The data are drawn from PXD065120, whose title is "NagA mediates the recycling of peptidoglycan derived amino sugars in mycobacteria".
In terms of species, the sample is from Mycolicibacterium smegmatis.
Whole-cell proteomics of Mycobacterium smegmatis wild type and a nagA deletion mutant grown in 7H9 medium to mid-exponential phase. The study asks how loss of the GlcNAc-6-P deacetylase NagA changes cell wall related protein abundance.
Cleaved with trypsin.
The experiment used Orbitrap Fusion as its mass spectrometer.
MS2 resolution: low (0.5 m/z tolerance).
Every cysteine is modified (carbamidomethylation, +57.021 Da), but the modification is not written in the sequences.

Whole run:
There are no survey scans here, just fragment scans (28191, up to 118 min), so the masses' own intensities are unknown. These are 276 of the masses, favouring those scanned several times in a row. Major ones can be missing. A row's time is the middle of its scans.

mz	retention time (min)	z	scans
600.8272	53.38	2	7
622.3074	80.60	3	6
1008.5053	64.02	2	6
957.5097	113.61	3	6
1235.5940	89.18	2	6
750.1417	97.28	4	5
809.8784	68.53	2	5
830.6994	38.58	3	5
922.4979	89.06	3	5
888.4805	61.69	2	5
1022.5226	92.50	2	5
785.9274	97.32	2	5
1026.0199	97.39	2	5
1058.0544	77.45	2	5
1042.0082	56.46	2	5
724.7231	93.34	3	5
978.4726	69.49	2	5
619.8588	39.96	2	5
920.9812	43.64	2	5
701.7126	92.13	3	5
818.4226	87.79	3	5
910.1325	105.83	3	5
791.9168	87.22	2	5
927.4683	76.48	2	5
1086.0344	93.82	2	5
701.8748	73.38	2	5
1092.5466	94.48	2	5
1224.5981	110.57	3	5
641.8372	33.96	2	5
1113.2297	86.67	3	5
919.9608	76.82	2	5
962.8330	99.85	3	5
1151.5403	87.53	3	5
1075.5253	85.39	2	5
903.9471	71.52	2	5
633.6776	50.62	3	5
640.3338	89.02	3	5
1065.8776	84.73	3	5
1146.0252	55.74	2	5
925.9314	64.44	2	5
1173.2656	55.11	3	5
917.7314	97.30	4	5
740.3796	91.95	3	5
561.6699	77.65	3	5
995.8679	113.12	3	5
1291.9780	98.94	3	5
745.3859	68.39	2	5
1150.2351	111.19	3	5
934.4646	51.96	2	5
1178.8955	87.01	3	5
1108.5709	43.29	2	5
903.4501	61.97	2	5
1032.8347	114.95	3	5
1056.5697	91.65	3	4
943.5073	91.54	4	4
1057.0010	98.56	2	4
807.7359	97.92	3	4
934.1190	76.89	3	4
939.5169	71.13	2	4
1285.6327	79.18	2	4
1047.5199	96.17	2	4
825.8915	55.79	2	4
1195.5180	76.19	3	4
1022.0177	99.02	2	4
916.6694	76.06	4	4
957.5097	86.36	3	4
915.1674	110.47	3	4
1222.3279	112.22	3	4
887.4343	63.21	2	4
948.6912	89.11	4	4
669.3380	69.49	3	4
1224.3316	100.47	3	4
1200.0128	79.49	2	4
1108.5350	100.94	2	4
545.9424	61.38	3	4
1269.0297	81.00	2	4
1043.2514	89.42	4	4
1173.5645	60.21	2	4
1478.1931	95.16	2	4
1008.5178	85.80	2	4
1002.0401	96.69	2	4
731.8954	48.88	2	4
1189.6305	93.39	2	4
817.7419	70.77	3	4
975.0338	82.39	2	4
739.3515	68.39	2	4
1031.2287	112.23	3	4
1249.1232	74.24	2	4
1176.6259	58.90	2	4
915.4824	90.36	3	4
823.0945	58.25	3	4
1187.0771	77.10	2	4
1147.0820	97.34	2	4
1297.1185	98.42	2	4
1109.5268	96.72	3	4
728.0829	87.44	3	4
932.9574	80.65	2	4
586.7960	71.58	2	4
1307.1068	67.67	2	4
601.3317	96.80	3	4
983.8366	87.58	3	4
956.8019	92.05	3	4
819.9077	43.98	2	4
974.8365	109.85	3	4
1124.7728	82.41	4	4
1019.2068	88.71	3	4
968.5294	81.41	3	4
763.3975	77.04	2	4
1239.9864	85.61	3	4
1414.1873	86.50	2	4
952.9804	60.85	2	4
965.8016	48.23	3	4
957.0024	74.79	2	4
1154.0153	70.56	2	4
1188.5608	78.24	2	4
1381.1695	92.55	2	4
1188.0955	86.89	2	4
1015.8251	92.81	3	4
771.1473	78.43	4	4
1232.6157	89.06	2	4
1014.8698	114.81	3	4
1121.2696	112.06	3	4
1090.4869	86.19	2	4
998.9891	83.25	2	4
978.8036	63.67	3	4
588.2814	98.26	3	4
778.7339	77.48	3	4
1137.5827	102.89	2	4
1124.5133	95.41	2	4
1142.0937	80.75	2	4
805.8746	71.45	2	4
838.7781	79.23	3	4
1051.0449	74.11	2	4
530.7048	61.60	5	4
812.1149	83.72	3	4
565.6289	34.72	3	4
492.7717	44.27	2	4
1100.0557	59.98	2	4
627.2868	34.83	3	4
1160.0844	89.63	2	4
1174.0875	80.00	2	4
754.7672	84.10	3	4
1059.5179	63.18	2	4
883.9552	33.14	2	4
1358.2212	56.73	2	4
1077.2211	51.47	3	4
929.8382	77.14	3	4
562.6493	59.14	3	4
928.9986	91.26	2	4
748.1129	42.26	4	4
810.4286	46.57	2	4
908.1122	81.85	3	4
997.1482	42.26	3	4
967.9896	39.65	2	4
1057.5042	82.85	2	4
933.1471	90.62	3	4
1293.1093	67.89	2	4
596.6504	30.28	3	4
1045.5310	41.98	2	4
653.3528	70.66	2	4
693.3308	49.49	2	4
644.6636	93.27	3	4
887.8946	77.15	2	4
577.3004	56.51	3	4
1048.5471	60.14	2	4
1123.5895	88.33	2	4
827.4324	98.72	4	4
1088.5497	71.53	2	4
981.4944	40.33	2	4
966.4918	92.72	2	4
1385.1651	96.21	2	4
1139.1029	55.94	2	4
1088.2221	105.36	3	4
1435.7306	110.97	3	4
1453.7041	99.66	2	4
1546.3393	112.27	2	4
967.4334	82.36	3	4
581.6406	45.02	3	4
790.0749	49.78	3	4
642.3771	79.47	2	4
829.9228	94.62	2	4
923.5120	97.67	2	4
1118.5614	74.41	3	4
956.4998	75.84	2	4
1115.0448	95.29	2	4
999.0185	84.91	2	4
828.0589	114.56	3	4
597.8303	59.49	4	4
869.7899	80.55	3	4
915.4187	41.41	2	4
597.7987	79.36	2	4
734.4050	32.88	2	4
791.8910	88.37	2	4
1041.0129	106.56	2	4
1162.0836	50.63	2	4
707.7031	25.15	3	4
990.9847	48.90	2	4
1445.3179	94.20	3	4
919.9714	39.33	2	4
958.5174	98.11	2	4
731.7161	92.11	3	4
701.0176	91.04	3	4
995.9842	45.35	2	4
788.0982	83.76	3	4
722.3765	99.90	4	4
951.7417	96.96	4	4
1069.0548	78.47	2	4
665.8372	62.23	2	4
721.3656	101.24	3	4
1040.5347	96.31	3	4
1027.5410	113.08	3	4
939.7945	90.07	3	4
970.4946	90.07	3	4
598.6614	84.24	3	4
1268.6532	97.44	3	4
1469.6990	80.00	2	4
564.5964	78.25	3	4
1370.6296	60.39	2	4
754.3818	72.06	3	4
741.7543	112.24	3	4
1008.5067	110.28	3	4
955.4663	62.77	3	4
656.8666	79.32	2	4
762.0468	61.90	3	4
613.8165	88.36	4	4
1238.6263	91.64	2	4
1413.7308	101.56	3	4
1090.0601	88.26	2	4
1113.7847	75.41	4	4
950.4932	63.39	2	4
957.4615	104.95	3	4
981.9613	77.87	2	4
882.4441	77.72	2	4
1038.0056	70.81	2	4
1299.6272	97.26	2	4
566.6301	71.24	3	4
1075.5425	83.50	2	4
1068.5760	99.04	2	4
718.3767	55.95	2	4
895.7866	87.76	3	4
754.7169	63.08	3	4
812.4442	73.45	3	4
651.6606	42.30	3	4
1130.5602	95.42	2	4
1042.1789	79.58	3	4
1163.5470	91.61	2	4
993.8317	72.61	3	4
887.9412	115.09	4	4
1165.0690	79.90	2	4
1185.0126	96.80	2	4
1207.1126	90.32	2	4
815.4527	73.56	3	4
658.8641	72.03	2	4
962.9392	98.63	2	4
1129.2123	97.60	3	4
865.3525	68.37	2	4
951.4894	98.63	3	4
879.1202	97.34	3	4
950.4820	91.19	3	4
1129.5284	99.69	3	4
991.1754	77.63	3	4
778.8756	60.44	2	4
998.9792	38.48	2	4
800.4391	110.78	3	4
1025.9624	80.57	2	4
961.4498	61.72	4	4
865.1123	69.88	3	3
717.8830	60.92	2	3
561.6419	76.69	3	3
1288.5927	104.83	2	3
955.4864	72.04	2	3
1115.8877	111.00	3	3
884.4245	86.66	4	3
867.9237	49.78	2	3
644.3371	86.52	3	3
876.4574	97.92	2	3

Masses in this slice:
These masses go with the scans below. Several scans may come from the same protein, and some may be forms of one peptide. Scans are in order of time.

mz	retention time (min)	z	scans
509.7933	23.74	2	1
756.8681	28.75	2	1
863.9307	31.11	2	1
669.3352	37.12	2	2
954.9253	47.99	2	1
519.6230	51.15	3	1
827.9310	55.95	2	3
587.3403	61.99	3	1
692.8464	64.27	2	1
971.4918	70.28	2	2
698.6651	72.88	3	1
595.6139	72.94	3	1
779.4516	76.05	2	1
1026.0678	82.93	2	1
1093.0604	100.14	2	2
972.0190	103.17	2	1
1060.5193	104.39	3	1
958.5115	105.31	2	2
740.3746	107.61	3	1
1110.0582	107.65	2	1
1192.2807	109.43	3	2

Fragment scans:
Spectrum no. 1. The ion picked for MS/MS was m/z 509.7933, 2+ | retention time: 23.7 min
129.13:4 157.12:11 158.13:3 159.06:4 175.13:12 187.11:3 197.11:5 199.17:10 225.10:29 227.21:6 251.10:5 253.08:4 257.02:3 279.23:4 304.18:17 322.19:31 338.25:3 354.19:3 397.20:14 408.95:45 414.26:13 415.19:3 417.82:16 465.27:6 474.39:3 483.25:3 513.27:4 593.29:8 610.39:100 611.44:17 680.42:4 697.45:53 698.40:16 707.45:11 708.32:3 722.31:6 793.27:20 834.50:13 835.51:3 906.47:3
Sequence: AIHSPVPAAR
Match confidence: 0.99
Protein: 2-dehydro-3-deoxy-phosphogluconate aldolase (eda, A0QP88)
Ion assignments:
157.12 → a2 or y1-H2O
175.13 → y1
304.18 → b3-H2O
322.19 → b3
397.20 → y4-NH3
408.95 → y8-H2O++
414.26 → y4
415.19 → y4 M+1
417.82 → y8++
465.27 → y9-H2O++
474.39 → y9++
513.27 → y5
593.29 → y6-NH3
610.39 → y6
611.44 → y6 M+1
680.42 → y7-NH3
697.45 → y7
698.40 → y7 M+1
834.50 → y8
835.51 → y8 M+1

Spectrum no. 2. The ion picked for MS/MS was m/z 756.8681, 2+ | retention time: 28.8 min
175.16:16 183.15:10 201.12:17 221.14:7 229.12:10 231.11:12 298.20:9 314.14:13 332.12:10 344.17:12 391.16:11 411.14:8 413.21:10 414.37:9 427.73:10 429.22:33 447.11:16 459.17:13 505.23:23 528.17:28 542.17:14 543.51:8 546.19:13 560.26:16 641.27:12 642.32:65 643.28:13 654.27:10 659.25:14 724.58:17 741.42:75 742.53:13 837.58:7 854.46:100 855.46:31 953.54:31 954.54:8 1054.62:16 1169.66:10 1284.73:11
Sequence: IDDDTVIVHNSER
Match confidence: 0.99
Protein: DNA 3'-5' helicase (MSMEG_5706, A0R451)
Ion assignments:
175.16 → y1
201.12 → a2
229.12 → b2
344.17 → b3
391.16 → y3
427.73 → y7++
459.17 → b4
505.23 → y4
542.17 → b5-H2O
560.26 → b5
641.27 → b6-H2O
642.32 → y5
643.28 → y5 M+1
659.25 → b6
741.42 → y6
742.53 → y6 M+1
837.58 → y7-NH3
854.46 → y7
855.46 → y7 M+1
953.54 → y8
954.54 → y8 M+1
1054.62 → y9
1169.66 → y10
1284.73 → y11

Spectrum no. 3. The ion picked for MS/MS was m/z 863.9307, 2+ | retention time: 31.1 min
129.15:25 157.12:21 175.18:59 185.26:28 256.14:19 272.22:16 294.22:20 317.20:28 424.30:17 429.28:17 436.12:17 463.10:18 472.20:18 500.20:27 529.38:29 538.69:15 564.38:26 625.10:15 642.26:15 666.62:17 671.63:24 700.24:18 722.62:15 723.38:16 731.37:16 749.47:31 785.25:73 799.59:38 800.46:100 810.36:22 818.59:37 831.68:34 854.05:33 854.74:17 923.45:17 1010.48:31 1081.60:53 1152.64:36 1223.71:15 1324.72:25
Sequence: LAAM[Oxidation]TAAASLSGHPDAAR
Match confidence: 0.99
Protein: UDP-N-acetylglucosamine--N-acetylmuramyl-(pentapeptide) pyrophosphoryl-undecaprenol N-acetylglucosamine transferase (murG, A0R016)
Ion assignments:
157.12 → a2 or y1-H2O
175.18 → y1
185.26 → b2
256.14 → b3
317.20 → y3
529.38 → y5
666.62 → y6
723.38 → y7
810.36 → y8
854.74 → parent-H2O++
923.45 → y9
1010.48 → y10
1081.60 → y11
1152.64 → y12
1223.71 → y13
1324.72 → y14

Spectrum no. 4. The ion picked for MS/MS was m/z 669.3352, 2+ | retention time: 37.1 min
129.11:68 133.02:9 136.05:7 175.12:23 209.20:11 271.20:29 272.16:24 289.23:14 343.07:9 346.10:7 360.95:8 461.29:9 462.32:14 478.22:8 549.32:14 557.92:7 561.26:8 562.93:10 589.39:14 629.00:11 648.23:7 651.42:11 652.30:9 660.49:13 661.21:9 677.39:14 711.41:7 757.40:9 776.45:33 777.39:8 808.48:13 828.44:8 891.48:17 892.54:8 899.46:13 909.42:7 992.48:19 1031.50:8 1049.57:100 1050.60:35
Sequence: M[Oxidation]ERLDVAFANR
Match confidence: 0.35
Other candidates: QDPLLHNMVDR (prob. 0.15)
Different peptides fit this precursor.
Protein: Uncharacterized protein (MSMEI_2454, I7G074), if the peptide is right
Ion assignments (top candidate):
175.12 → y1
271.20 → y2-H2O
289.23 → y2
343.07 → y3-NH3
561.26 → y5-NH3
660.49 → parent-H2O++
661.21 → b5
677.39 → y6
1031.50 → b9-H2O
1049.57 → b9
1050.60 → b9 M+1

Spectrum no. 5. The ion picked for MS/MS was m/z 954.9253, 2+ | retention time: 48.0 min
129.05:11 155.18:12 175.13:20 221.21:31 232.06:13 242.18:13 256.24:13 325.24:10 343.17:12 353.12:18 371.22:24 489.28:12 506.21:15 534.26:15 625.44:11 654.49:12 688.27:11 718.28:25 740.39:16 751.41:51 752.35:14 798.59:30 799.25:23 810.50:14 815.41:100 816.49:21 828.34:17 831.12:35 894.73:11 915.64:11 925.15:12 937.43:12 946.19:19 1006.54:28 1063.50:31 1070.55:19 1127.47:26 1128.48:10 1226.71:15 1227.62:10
Sequence: TFPGSEYGPSAPPPSM[Oxidation]DR
Match confidence: 0.90
Protein: Conserved membrane protein (MSMEI_6246, I7GAS2)
Ion assignments:
175.13 → y1
221.21 → a2
232.06 → b2-NH3
506.21 → y4-H2O
718.28 → y6
815.41 → y7
816.49 → y7 M+1
831.12 → y16++
946.19 → parent-H2O++
1070.55 → y10
1127.47 → y11
1128.48 → y11 M+1

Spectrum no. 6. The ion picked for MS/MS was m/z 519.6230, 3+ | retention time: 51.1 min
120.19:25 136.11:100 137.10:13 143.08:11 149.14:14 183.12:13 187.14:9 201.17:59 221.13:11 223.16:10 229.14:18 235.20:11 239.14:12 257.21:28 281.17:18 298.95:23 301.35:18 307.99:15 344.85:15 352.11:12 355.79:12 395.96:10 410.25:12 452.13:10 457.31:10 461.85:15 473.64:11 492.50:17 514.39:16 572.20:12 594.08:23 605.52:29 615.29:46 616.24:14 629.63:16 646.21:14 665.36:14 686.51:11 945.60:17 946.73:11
Sequence: DLAAAGISVLHAHGPK
Match confidence: 0.90
Protein: UDP-N-acetylglucosamine--N-acetylmuramyl-(pentapeptide) pyrophosphoryl-undecaprenol N-acetylglucosamine transferase (murG, A0R016)
Ion assignments:
201.17 → a2
229.14 → b2
301.35 → y3
473.64 → y9++
594.08 → y12++
629.63 → y13++
646.21 → y6
665.36 → y14++
945.60 → y9
946.73 → y9 M+1

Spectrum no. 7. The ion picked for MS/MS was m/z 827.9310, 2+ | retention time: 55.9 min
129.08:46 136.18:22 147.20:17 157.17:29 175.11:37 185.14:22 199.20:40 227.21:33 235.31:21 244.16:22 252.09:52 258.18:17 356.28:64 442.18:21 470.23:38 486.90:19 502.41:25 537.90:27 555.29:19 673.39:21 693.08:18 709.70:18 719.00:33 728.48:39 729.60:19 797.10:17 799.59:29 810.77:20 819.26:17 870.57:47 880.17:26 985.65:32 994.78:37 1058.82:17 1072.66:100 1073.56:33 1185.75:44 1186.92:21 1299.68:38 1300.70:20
Sequence: FAHNISDAAPELLTR
Match confidence: 0.99
Protein: Cytoplasmic peptidase PepQ (pepQ, I7FL25)
Ion assignments:
157.17 → y1-H2O
175.11 → y1
258.18 → y2-H2O
356.28 → b3
442.18 → a4
470.23 → b4
502.41 → y4
555.29 → a5
719.00 → y13++
728.48 → y6
729.60 → y6 M+1
799.59 → y7
819.26 → parent-H2O++
870.57 → y8
985.65 → y9
1072.66 → y10
1073.56 → y10 M+1
1185.75 → y11
1186.92 → y11 M+1
1299.68 → y12
1300.70 → y12 M+1

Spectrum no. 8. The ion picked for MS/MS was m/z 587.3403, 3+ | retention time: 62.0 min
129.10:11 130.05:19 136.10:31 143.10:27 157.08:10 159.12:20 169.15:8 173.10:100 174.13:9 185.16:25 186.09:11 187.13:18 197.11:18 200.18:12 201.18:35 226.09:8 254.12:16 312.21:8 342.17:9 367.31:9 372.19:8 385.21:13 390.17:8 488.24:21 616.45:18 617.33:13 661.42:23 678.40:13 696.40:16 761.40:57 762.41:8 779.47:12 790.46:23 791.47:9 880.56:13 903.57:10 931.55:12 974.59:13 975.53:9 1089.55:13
Sequence: EIRPVTIATYQVITR
Match confidence: 0.90
Protein: DNA 3'-5' helicase (MSMEG_5706, A0R451)
Ion assignments:
136.10 → imm Y
157.08 → y1-H2O
200.18 → b3++
226.09 → b2-NH3
372.19 → y3-NH3
390.17 → y6++
488.24 → y4
616.45 → y5
678.40 → b6-H2O
696.40 → b6
761.40 → y6-H2O
779.47 → y6
880.56 → y7 or b8

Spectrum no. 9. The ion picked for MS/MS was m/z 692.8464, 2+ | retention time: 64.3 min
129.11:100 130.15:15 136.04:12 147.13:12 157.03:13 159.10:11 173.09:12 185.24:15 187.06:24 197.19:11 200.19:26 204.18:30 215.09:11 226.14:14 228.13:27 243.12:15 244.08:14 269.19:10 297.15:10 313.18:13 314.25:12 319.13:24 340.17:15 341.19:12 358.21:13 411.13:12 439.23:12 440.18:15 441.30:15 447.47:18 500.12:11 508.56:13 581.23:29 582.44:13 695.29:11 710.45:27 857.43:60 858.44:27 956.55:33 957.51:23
Sequence: ADGGGAVFYSVVSR
Match confidence: 0.90
Protein: DNA 3'-5' helicase (MSMEG_5706, A0R451)
Ion assignments:
136.04 → imm Y
157.03 → y1-H2O
159.10 → a2
187.06 → b2
226.14 → b3-H2O
244.08 → b3
340.17 → b5-H2O
358.21 → b5
411.13 → b6-H2O
710.45 → y6
857.43 → y7
858.44 → y7 M+1
956.55 → y8
957.51 → y8 M+1

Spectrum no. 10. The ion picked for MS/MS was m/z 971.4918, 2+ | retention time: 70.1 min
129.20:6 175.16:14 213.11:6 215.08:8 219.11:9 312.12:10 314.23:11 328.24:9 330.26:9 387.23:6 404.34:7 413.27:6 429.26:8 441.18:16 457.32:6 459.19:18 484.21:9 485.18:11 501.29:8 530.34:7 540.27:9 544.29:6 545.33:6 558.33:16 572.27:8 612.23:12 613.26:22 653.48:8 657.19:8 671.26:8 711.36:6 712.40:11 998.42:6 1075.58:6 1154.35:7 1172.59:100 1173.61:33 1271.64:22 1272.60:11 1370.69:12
Sequence: IEDTLVVPGGESAEGVVDR
Match confidence: 0.90
Protein: Cytoplasmic peptidase PepQ (pepQ, I7FL25)
Ion assignments:
175.16 → y1
215.08 → a2
330.26 → a3
441.18 → b4-H2O
459.19 → b4
544.29 → a5
545.33 → y5
572.27 → b5
653.48 → b6-H2O
657.19 → y6-NH3
671.26 → b6
1075.58 → y11
1172.59 → y12
1173.61 → y12 M+1
1271.64 → y13
1272.60 → y13 M+1
1370.69 → y14

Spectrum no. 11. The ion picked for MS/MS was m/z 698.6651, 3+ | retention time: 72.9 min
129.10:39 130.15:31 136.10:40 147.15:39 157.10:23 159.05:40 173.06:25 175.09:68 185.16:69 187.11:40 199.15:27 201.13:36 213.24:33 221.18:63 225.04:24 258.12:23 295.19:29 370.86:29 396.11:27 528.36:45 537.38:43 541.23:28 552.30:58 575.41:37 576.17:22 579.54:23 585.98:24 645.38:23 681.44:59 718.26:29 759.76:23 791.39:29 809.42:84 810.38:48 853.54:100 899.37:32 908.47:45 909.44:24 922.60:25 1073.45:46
Sequence: M[Oxidation]TGSLHDAEDLVQETYLR
Match confidence: 0.90
Protein: RNA polymerase sigma factor (sigG, I7FCQ7)
Ion assignments:
136.10 → imm Y
157.10 → y1-H2O
175.09 → y1
221.18 → a2
528.36 → b10-H2O++
537.38 → b10++
552.30 → y4
681.44 → y5
791.39 → y6-H2O
809.42 → y6
810.38 → y6 M+1
908.47 → y7
909.44 → y7 M+1
1073.45 → b10

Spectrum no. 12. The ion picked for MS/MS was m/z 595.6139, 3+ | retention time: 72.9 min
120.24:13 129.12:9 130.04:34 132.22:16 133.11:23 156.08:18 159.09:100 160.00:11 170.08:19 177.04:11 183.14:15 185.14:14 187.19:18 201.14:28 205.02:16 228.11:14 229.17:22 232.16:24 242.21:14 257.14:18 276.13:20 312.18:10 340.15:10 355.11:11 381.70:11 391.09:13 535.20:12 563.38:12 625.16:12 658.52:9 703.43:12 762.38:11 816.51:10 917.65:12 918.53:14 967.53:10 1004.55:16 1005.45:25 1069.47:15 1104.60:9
Sequence: IDFGALVSGYHSDM[Oxidation]TR
Match confidence: 0.90
Protein: Cytoplasmic peptidase PepQ (pepQ, I7FL25)
Ion assignments:
120.24 → imm F
201.14 → a2
229.17 → b2
276.13 → y2
381.70 → y6++
535.20 → y9++
625.16 → y5
762.38 → y6
1069.47 → y9

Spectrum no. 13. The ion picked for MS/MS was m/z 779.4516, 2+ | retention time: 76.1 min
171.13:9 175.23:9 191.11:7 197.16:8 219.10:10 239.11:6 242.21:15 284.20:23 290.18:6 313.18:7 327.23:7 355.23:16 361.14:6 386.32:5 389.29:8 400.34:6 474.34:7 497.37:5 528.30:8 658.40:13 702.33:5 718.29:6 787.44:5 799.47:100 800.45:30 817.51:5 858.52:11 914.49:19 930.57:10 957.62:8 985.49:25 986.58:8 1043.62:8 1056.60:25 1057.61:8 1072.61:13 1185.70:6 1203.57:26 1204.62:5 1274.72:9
Sequence: AGATTLILVTNTVAGR
Match confidence: 0.90
Protein: DNA 3'-5' helicase (MSMEG_5706, A0R451)
Ion assignments:
175.23 → y1
284.20 → b4-NH3
400.34 → y8-H2O++
497.37 → b6-H2O
718.29 → y7
799.47 → y8-H2O
800.45 → y8-H2O M+1
817.51 → y8
930.57 → y9
1043.62 → y10

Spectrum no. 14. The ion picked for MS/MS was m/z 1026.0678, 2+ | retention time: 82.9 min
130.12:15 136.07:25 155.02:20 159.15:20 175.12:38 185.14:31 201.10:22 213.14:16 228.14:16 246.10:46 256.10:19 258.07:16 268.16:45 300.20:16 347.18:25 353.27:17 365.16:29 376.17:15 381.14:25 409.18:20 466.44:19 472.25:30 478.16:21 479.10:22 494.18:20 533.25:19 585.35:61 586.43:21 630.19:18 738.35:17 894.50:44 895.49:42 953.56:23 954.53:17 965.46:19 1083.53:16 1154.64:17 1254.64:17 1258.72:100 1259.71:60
Sequence: GPLLINGQPPVAPPDIPAER
Match confidence: 0.99
Protein: Conserved membrane protein (MSMEI_6246, I7GAS2)
Ion assignments:
155.02 → b2
175.12 → y1
268.16 → b3
353.27 → a4
381.14 → b4
472.25 → y4
533.25 → y10++
585.35 → y5
586.43 → y5 M+1
630.19 → y12++
894.50 → y8
965.46 → y9
1254.64 → b13
1258.72 → y12
1259.71 → y12 M+1

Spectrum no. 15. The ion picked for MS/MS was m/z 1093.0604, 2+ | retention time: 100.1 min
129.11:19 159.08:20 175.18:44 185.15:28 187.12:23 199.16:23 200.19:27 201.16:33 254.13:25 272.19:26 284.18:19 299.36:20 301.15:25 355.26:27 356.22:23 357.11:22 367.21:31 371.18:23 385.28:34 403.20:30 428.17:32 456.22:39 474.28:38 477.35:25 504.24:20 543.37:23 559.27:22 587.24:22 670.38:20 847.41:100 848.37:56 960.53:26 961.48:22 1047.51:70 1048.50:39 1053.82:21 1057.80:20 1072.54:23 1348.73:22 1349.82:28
Sequence: STTLALSYSTISLPSWSAGSR
Match confidence: 0.90
Protein: Conserved membrane protein (MSMEI_6246, I7GAS2)
Ion assignments:
159.08 → imm W
175.18 → y1
272.19 → b3-H2O
301.15 → y3-H2O
385.28 → b4-H2O
403.20 → b4
456.22 → b5-H2O
474.28 → b5
477.35 → y5
559.27 → a6
587.24 → b6
847.41 → y8
848.37 → y8 M+1
960.53 → y9
1047.51 → y10
1048.50 → y10 M+1
1348.73 → y13

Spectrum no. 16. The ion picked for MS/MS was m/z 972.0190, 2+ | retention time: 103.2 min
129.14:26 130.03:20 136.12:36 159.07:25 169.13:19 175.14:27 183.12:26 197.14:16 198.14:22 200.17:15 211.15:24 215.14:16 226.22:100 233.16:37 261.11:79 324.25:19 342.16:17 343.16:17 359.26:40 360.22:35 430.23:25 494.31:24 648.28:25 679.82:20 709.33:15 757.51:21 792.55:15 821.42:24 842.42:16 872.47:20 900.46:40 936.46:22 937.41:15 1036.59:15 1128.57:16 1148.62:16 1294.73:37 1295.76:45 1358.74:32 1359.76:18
Sequence: YPVPQPLLVDIVDTM[Oxidation]AR
Match confidence: 0.99
Protein: DNA 3'-5' helicase (MSMEG_5706, A0R451)
Ion assignments:
175.14 → y1
233.16 → a2
261.11 → b2
342.16 → b3-H2O
343.16 → b3-NH3
494.31 → y4
679.82 → y12++
792.55 → y14++
821.42 → y7
936.46 → y8
937.41 → y8 M+1
1148.62 → y10
1358.74 → y12
1359.76 → y12 M+1

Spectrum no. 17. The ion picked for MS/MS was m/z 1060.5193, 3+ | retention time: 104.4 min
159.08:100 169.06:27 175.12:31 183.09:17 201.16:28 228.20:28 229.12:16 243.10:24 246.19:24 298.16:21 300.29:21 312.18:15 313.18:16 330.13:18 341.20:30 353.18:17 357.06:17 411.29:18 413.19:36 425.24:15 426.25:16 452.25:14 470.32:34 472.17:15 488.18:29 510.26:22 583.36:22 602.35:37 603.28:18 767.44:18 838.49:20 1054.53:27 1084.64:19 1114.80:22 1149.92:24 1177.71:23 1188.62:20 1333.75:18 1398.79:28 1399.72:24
Sequence: IGWPAEDLAGYVDGEAHPITLEQDGWALR
Match confidence: 0.90
Protein: DNA 3'-5' helicase (MSMEG_5706, A0R451)
Ion assignments:
159.08 → imm W
175.12 → y1
341.20 → y3-H2O
357.06 → b3
426.25 → a4
602.35 → y5
603.28 → y5 M+1
1054.53 → parent-H2O+++
1149.92 → y21++
1188.62 → y10
1398.79 → y12
1399.72 → y12 M+1

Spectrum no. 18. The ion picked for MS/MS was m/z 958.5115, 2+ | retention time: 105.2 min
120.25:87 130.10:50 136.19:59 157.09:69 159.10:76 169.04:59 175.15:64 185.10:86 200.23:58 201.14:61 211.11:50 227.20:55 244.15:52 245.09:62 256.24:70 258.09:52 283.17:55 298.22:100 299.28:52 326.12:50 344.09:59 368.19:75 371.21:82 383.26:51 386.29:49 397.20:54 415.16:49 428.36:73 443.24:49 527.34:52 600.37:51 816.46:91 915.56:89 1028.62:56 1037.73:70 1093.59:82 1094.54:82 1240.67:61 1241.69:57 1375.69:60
Sequence: LAAADLDAM[Oxidation]LVTDLVNVR
Match confidence: 0.90
Protein: Cytoplasmic peptidase PepQ (pepQ, I7FL25)
Ion assignments:
157.09 → a2 or y1-H2O
175.15 → y1
185.10 → b2
256.24 → b3 or y2-H2O
527.34 → a6
600.37 → y5
816.46 → y7
915.56 → y8
1028.62 → y9

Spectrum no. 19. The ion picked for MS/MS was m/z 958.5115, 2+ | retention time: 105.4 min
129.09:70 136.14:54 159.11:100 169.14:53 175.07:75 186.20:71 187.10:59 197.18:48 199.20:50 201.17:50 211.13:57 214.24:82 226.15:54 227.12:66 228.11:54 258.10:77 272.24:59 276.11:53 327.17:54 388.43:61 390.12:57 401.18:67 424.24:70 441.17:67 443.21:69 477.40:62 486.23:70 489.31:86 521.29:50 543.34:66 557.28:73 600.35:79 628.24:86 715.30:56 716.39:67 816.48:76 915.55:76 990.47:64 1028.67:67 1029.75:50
Same precursor as scan 18 and at about the same time. Shared peaks include that scan's y1, y5, y7, y8 and y9.
Sequence: LAAADLDAM[Oxidation]LVTDLVNVR
Match confidence: 0.90
Protein: Cytoplasmic peptidase PepQ (pepQ, I7FL25)
Ion assignments:
175.07 → y1
327.17 → b4
424.24 → b5-H2O
600.35 → y5
715.30 → y6
816.48 → y7
915.55 → y8
1028.67 → y9
1029.75 → y9 M+1

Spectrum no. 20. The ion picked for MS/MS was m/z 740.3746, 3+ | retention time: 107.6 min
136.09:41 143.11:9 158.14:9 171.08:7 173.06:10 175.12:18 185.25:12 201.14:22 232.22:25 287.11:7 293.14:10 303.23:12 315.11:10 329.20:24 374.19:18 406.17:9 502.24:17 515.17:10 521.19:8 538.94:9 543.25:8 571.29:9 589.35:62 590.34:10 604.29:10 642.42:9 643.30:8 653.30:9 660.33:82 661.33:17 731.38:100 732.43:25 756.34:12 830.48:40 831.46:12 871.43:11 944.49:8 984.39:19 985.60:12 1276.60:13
Sequence: AEQWQLDLYELVAASQAAGR
Match confidence: 0.99
Protein: Cytoplasmic peptidase PepQ (pepQ, I7FL25)
Ion assignments:
136.09 → imm Y
158.14 → y1-NH3
173.06 → a2
175.12 → y1
201.14 → b2
232.22 → y2
303.23 → y3
329.20 → b3
374.19 → y4
502.24 → y5
515.17 → b4
571.29 → y6-H2O
589.35 → y6
590.34 → y6 M+1
642.42 → y7-H2O
660.33 → y7
661.33 → y7 M+1
731.38 → y8
756.34 → b6
830.48 → y9
831.46 → y9 M+1
871.43 → b7
984.39 → b8
1276.60 → b10

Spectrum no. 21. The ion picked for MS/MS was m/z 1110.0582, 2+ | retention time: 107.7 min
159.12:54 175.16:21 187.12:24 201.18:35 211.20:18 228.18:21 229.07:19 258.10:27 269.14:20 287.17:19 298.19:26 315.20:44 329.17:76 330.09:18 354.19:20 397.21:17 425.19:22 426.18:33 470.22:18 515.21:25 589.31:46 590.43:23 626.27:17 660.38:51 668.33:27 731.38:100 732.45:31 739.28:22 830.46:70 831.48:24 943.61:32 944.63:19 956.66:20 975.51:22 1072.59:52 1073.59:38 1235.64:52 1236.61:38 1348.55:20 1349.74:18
The same neutral mass as scan 20, in a different charge state and at about the same time. The peaks in common include that scan's b2, b3, b4, y1, y6, y7, y8 and y9.
Sequence: AEQWQLDLYELVAASQAAGR
Match confidence: 0.99
Protein: Cytoplasmic peptidase PepQ (pepQ, I7FL25)
Ion assignments:
159.12 → imm W
175.16 → y1
201.18 → b2
329.17 → b3
515.21 → b4
589.31 → y6
590.43 → y6 M+1
626.27 → b5-NH3
660.38 → y7
731.38 → y8
732.45 → y8 M+1
739.28 → b6-NH3
830.46 → y9
831.48 → y9 M+1
943.61 → y10
944.63 → y10 M+1
1072.59 → y11
1073.59 → y11 M+1
1235.64 → y12
1236.61 → y12 M+1

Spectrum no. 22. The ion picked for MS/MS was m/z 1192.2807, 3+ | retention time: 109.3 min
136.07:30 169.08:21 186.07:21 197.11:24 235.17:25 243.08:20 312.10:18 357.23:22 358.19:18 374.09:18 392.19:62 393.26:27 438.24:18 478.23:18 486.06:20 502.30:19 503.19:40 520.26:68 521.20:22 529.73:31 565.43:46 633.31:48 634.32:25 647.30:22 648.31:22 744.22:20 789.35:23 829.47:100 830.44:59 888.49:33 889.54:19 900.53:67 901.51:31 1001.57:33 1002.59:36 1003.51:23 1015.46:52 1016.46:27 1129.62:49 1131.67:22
Sequence: HPNEPTLVIGAYLDQLEELGQELDAPVIQGSTK
Match confidence: 0.90
Protein: DNA 3'-5' helicase (MSMEG_5706, A0R451)
Ion assignments:
136.07 → imm Y
235.17 → b2
392.19 → y4
478.23 → b4
502.30 → y5-H2O
503.19 → y5-NH3
520.26 → y5
521.20 → y5 M+1
529.73 → b10++
565.43 → b11++
633.31 → y6
634.32 → y6 M+1
647.30 → b12++
789.35 → b7
829.47 → y8
830.44 → y8 M+1
888.49 → b8
889.54 → b8 M+1
900.53 → y9
901.51 → y9 M+1
1001.57 → b9
1015.46 → y10
1016.46 → y10 M+1
1129.62 → b11

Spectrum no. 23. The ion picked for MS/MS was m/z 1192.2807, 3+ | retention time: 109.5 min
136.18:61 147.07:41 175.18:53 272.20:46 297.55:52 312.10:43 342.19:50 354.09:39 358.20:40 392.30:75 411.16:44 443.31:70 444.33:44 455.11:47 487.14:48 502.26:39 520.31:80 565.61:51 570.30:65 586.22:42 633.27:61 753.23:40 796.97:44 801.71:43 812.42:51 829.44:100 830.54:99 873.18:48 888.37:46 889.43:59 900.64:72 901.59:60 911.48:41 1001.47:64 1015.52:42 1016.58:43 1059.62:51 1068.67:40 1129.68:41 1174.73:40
Same precursor as scan 22 and at about the same time. Shared peaks include scan 22's b11, b11++, y4, y5, y6, y8, y9 and y10.
Sequence: HPNEPTLVIGAYLDQLEELGQELDAPVIQGSTK
Match confidence: 0.90
Protein: DNA 3'-5' helicase (MSMEG_5706, A0R451)
Ion assignments:
136.18 → imm Y
147.07 → y1
175.18 → b3++
392.30 → y4
520.31 → y5
565.61 → b11++
633.27 → y6
829.44 → y8
888.37 → b8
900.64 → y9
1001.47 → b9
1015.52 → y10
1129.68 → b11

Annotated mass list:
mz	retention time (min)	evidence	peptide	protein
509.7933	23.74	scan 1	AIHSPVPAAR	eda
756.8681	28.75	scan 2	IDDDTVIVHNSER	DNA 3'-5' helicase (A0R451)
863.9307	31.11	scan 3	LAAM[Oxidation]TAAASLSGHPDAAR	murG
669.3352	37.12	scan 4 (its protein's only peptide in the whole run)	M[Oxidation]ERLDVAFANR (only a guess)	Uncharacterized protein (I7G074), if the peptide is right (rests on one peptide)
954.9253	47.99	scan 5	TFPGSEYGPSAPPPSM[Oxidation]DR	Conserved membrane protein (I7GAS2)
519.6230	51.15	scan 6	DLAAAGISVLHAHGPK	murG
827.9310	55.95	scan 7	FAHNISDAAPELLTR	pepQ
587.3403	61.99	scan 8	EIRPVTIATYQVITR	DNA 3'-5' helicase (A0R451)
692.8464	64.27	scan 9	ADGGGAVFYSVVSR	DNA 3'-5' helicase (A0R451)
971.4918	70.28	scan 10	IEDTLVVPGGESAEGVVDR	pepQ
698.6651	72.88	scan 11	M[Oxidation]TGSLHDAEDLVQETYLR	sigG
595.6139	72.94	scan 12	IDFGALVSGYHSDM[Oxidation]TR	pepQ
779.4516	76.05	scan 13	AGATTLILVTNTVAGR	DNA 3'-5' helicase (A0R451)
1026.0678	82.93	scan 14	GPLLINGQPPVAPPDIPAER	Conserved membrane protein (I7GAS2)
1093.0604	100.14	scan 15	STTLALSYSTISLPSWSAGSR	Conserved membrane protein (I7GAS2)
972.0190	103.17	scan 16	YPVPQPLLVDIVDTM[Oxidation]AR	DNA 3'-5' helicase (A0R451)
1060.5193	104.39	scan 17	IGWPAEDLAGYVDGEAHPITLEQDGWALR	DNA 3'-5' helicase (A0R451)
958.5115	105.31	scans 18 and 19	LAAADLDAM[Oxidation]LVTDLVNVR	pepQ
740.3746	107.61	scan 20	AEQWQLDLYELVAASQAAGR	pepQ
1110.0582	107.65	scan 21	AEQWQLDLYELVAASQAAGR	pepQ
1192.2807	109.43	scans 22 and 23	HPNEPTLVIGAYLDQLEELGQELDAPVIQGSTK	DNA 3'-5' helicase (A0R451)

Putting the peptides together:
- Scans 2, 8, 9, 13, 16, 17, 22 and 23: 7 peptides of DNA 3'-5' helicase (MSMEG_5706, A0R451). These scans cover residues 112-128, 169-181, 191-219, 256-271, 297-311, 443-475 and 537-550 of its 585 residues.
- Scans 3 and 6: 2 peptides of UDP-N-acetylglucosamine--N-acetylmuramyl-(pentapeptide) pyrophosphoryl-undecaprenol N-acetylglucosamine transferase (murG, A0R016). These scans cover residues 230-245 and 350-367 of its 385 residues.
- Scans 5, 14 and 15: 3 peptides of Conserved membrane protein (MSMEI_6246, I7GAS2). These scans cover residues 145-162, 311-331 and 355-374 of its 509 residues.
- Scans 7, 10, 12, 18, 19, 20 and 21: 5 peptides of Cytoplasmic peptidase PepQ (pepQ, I7FL25). These scans cover residues 14-31, 219-234, 241-260 and 337-370 of its 378 residues.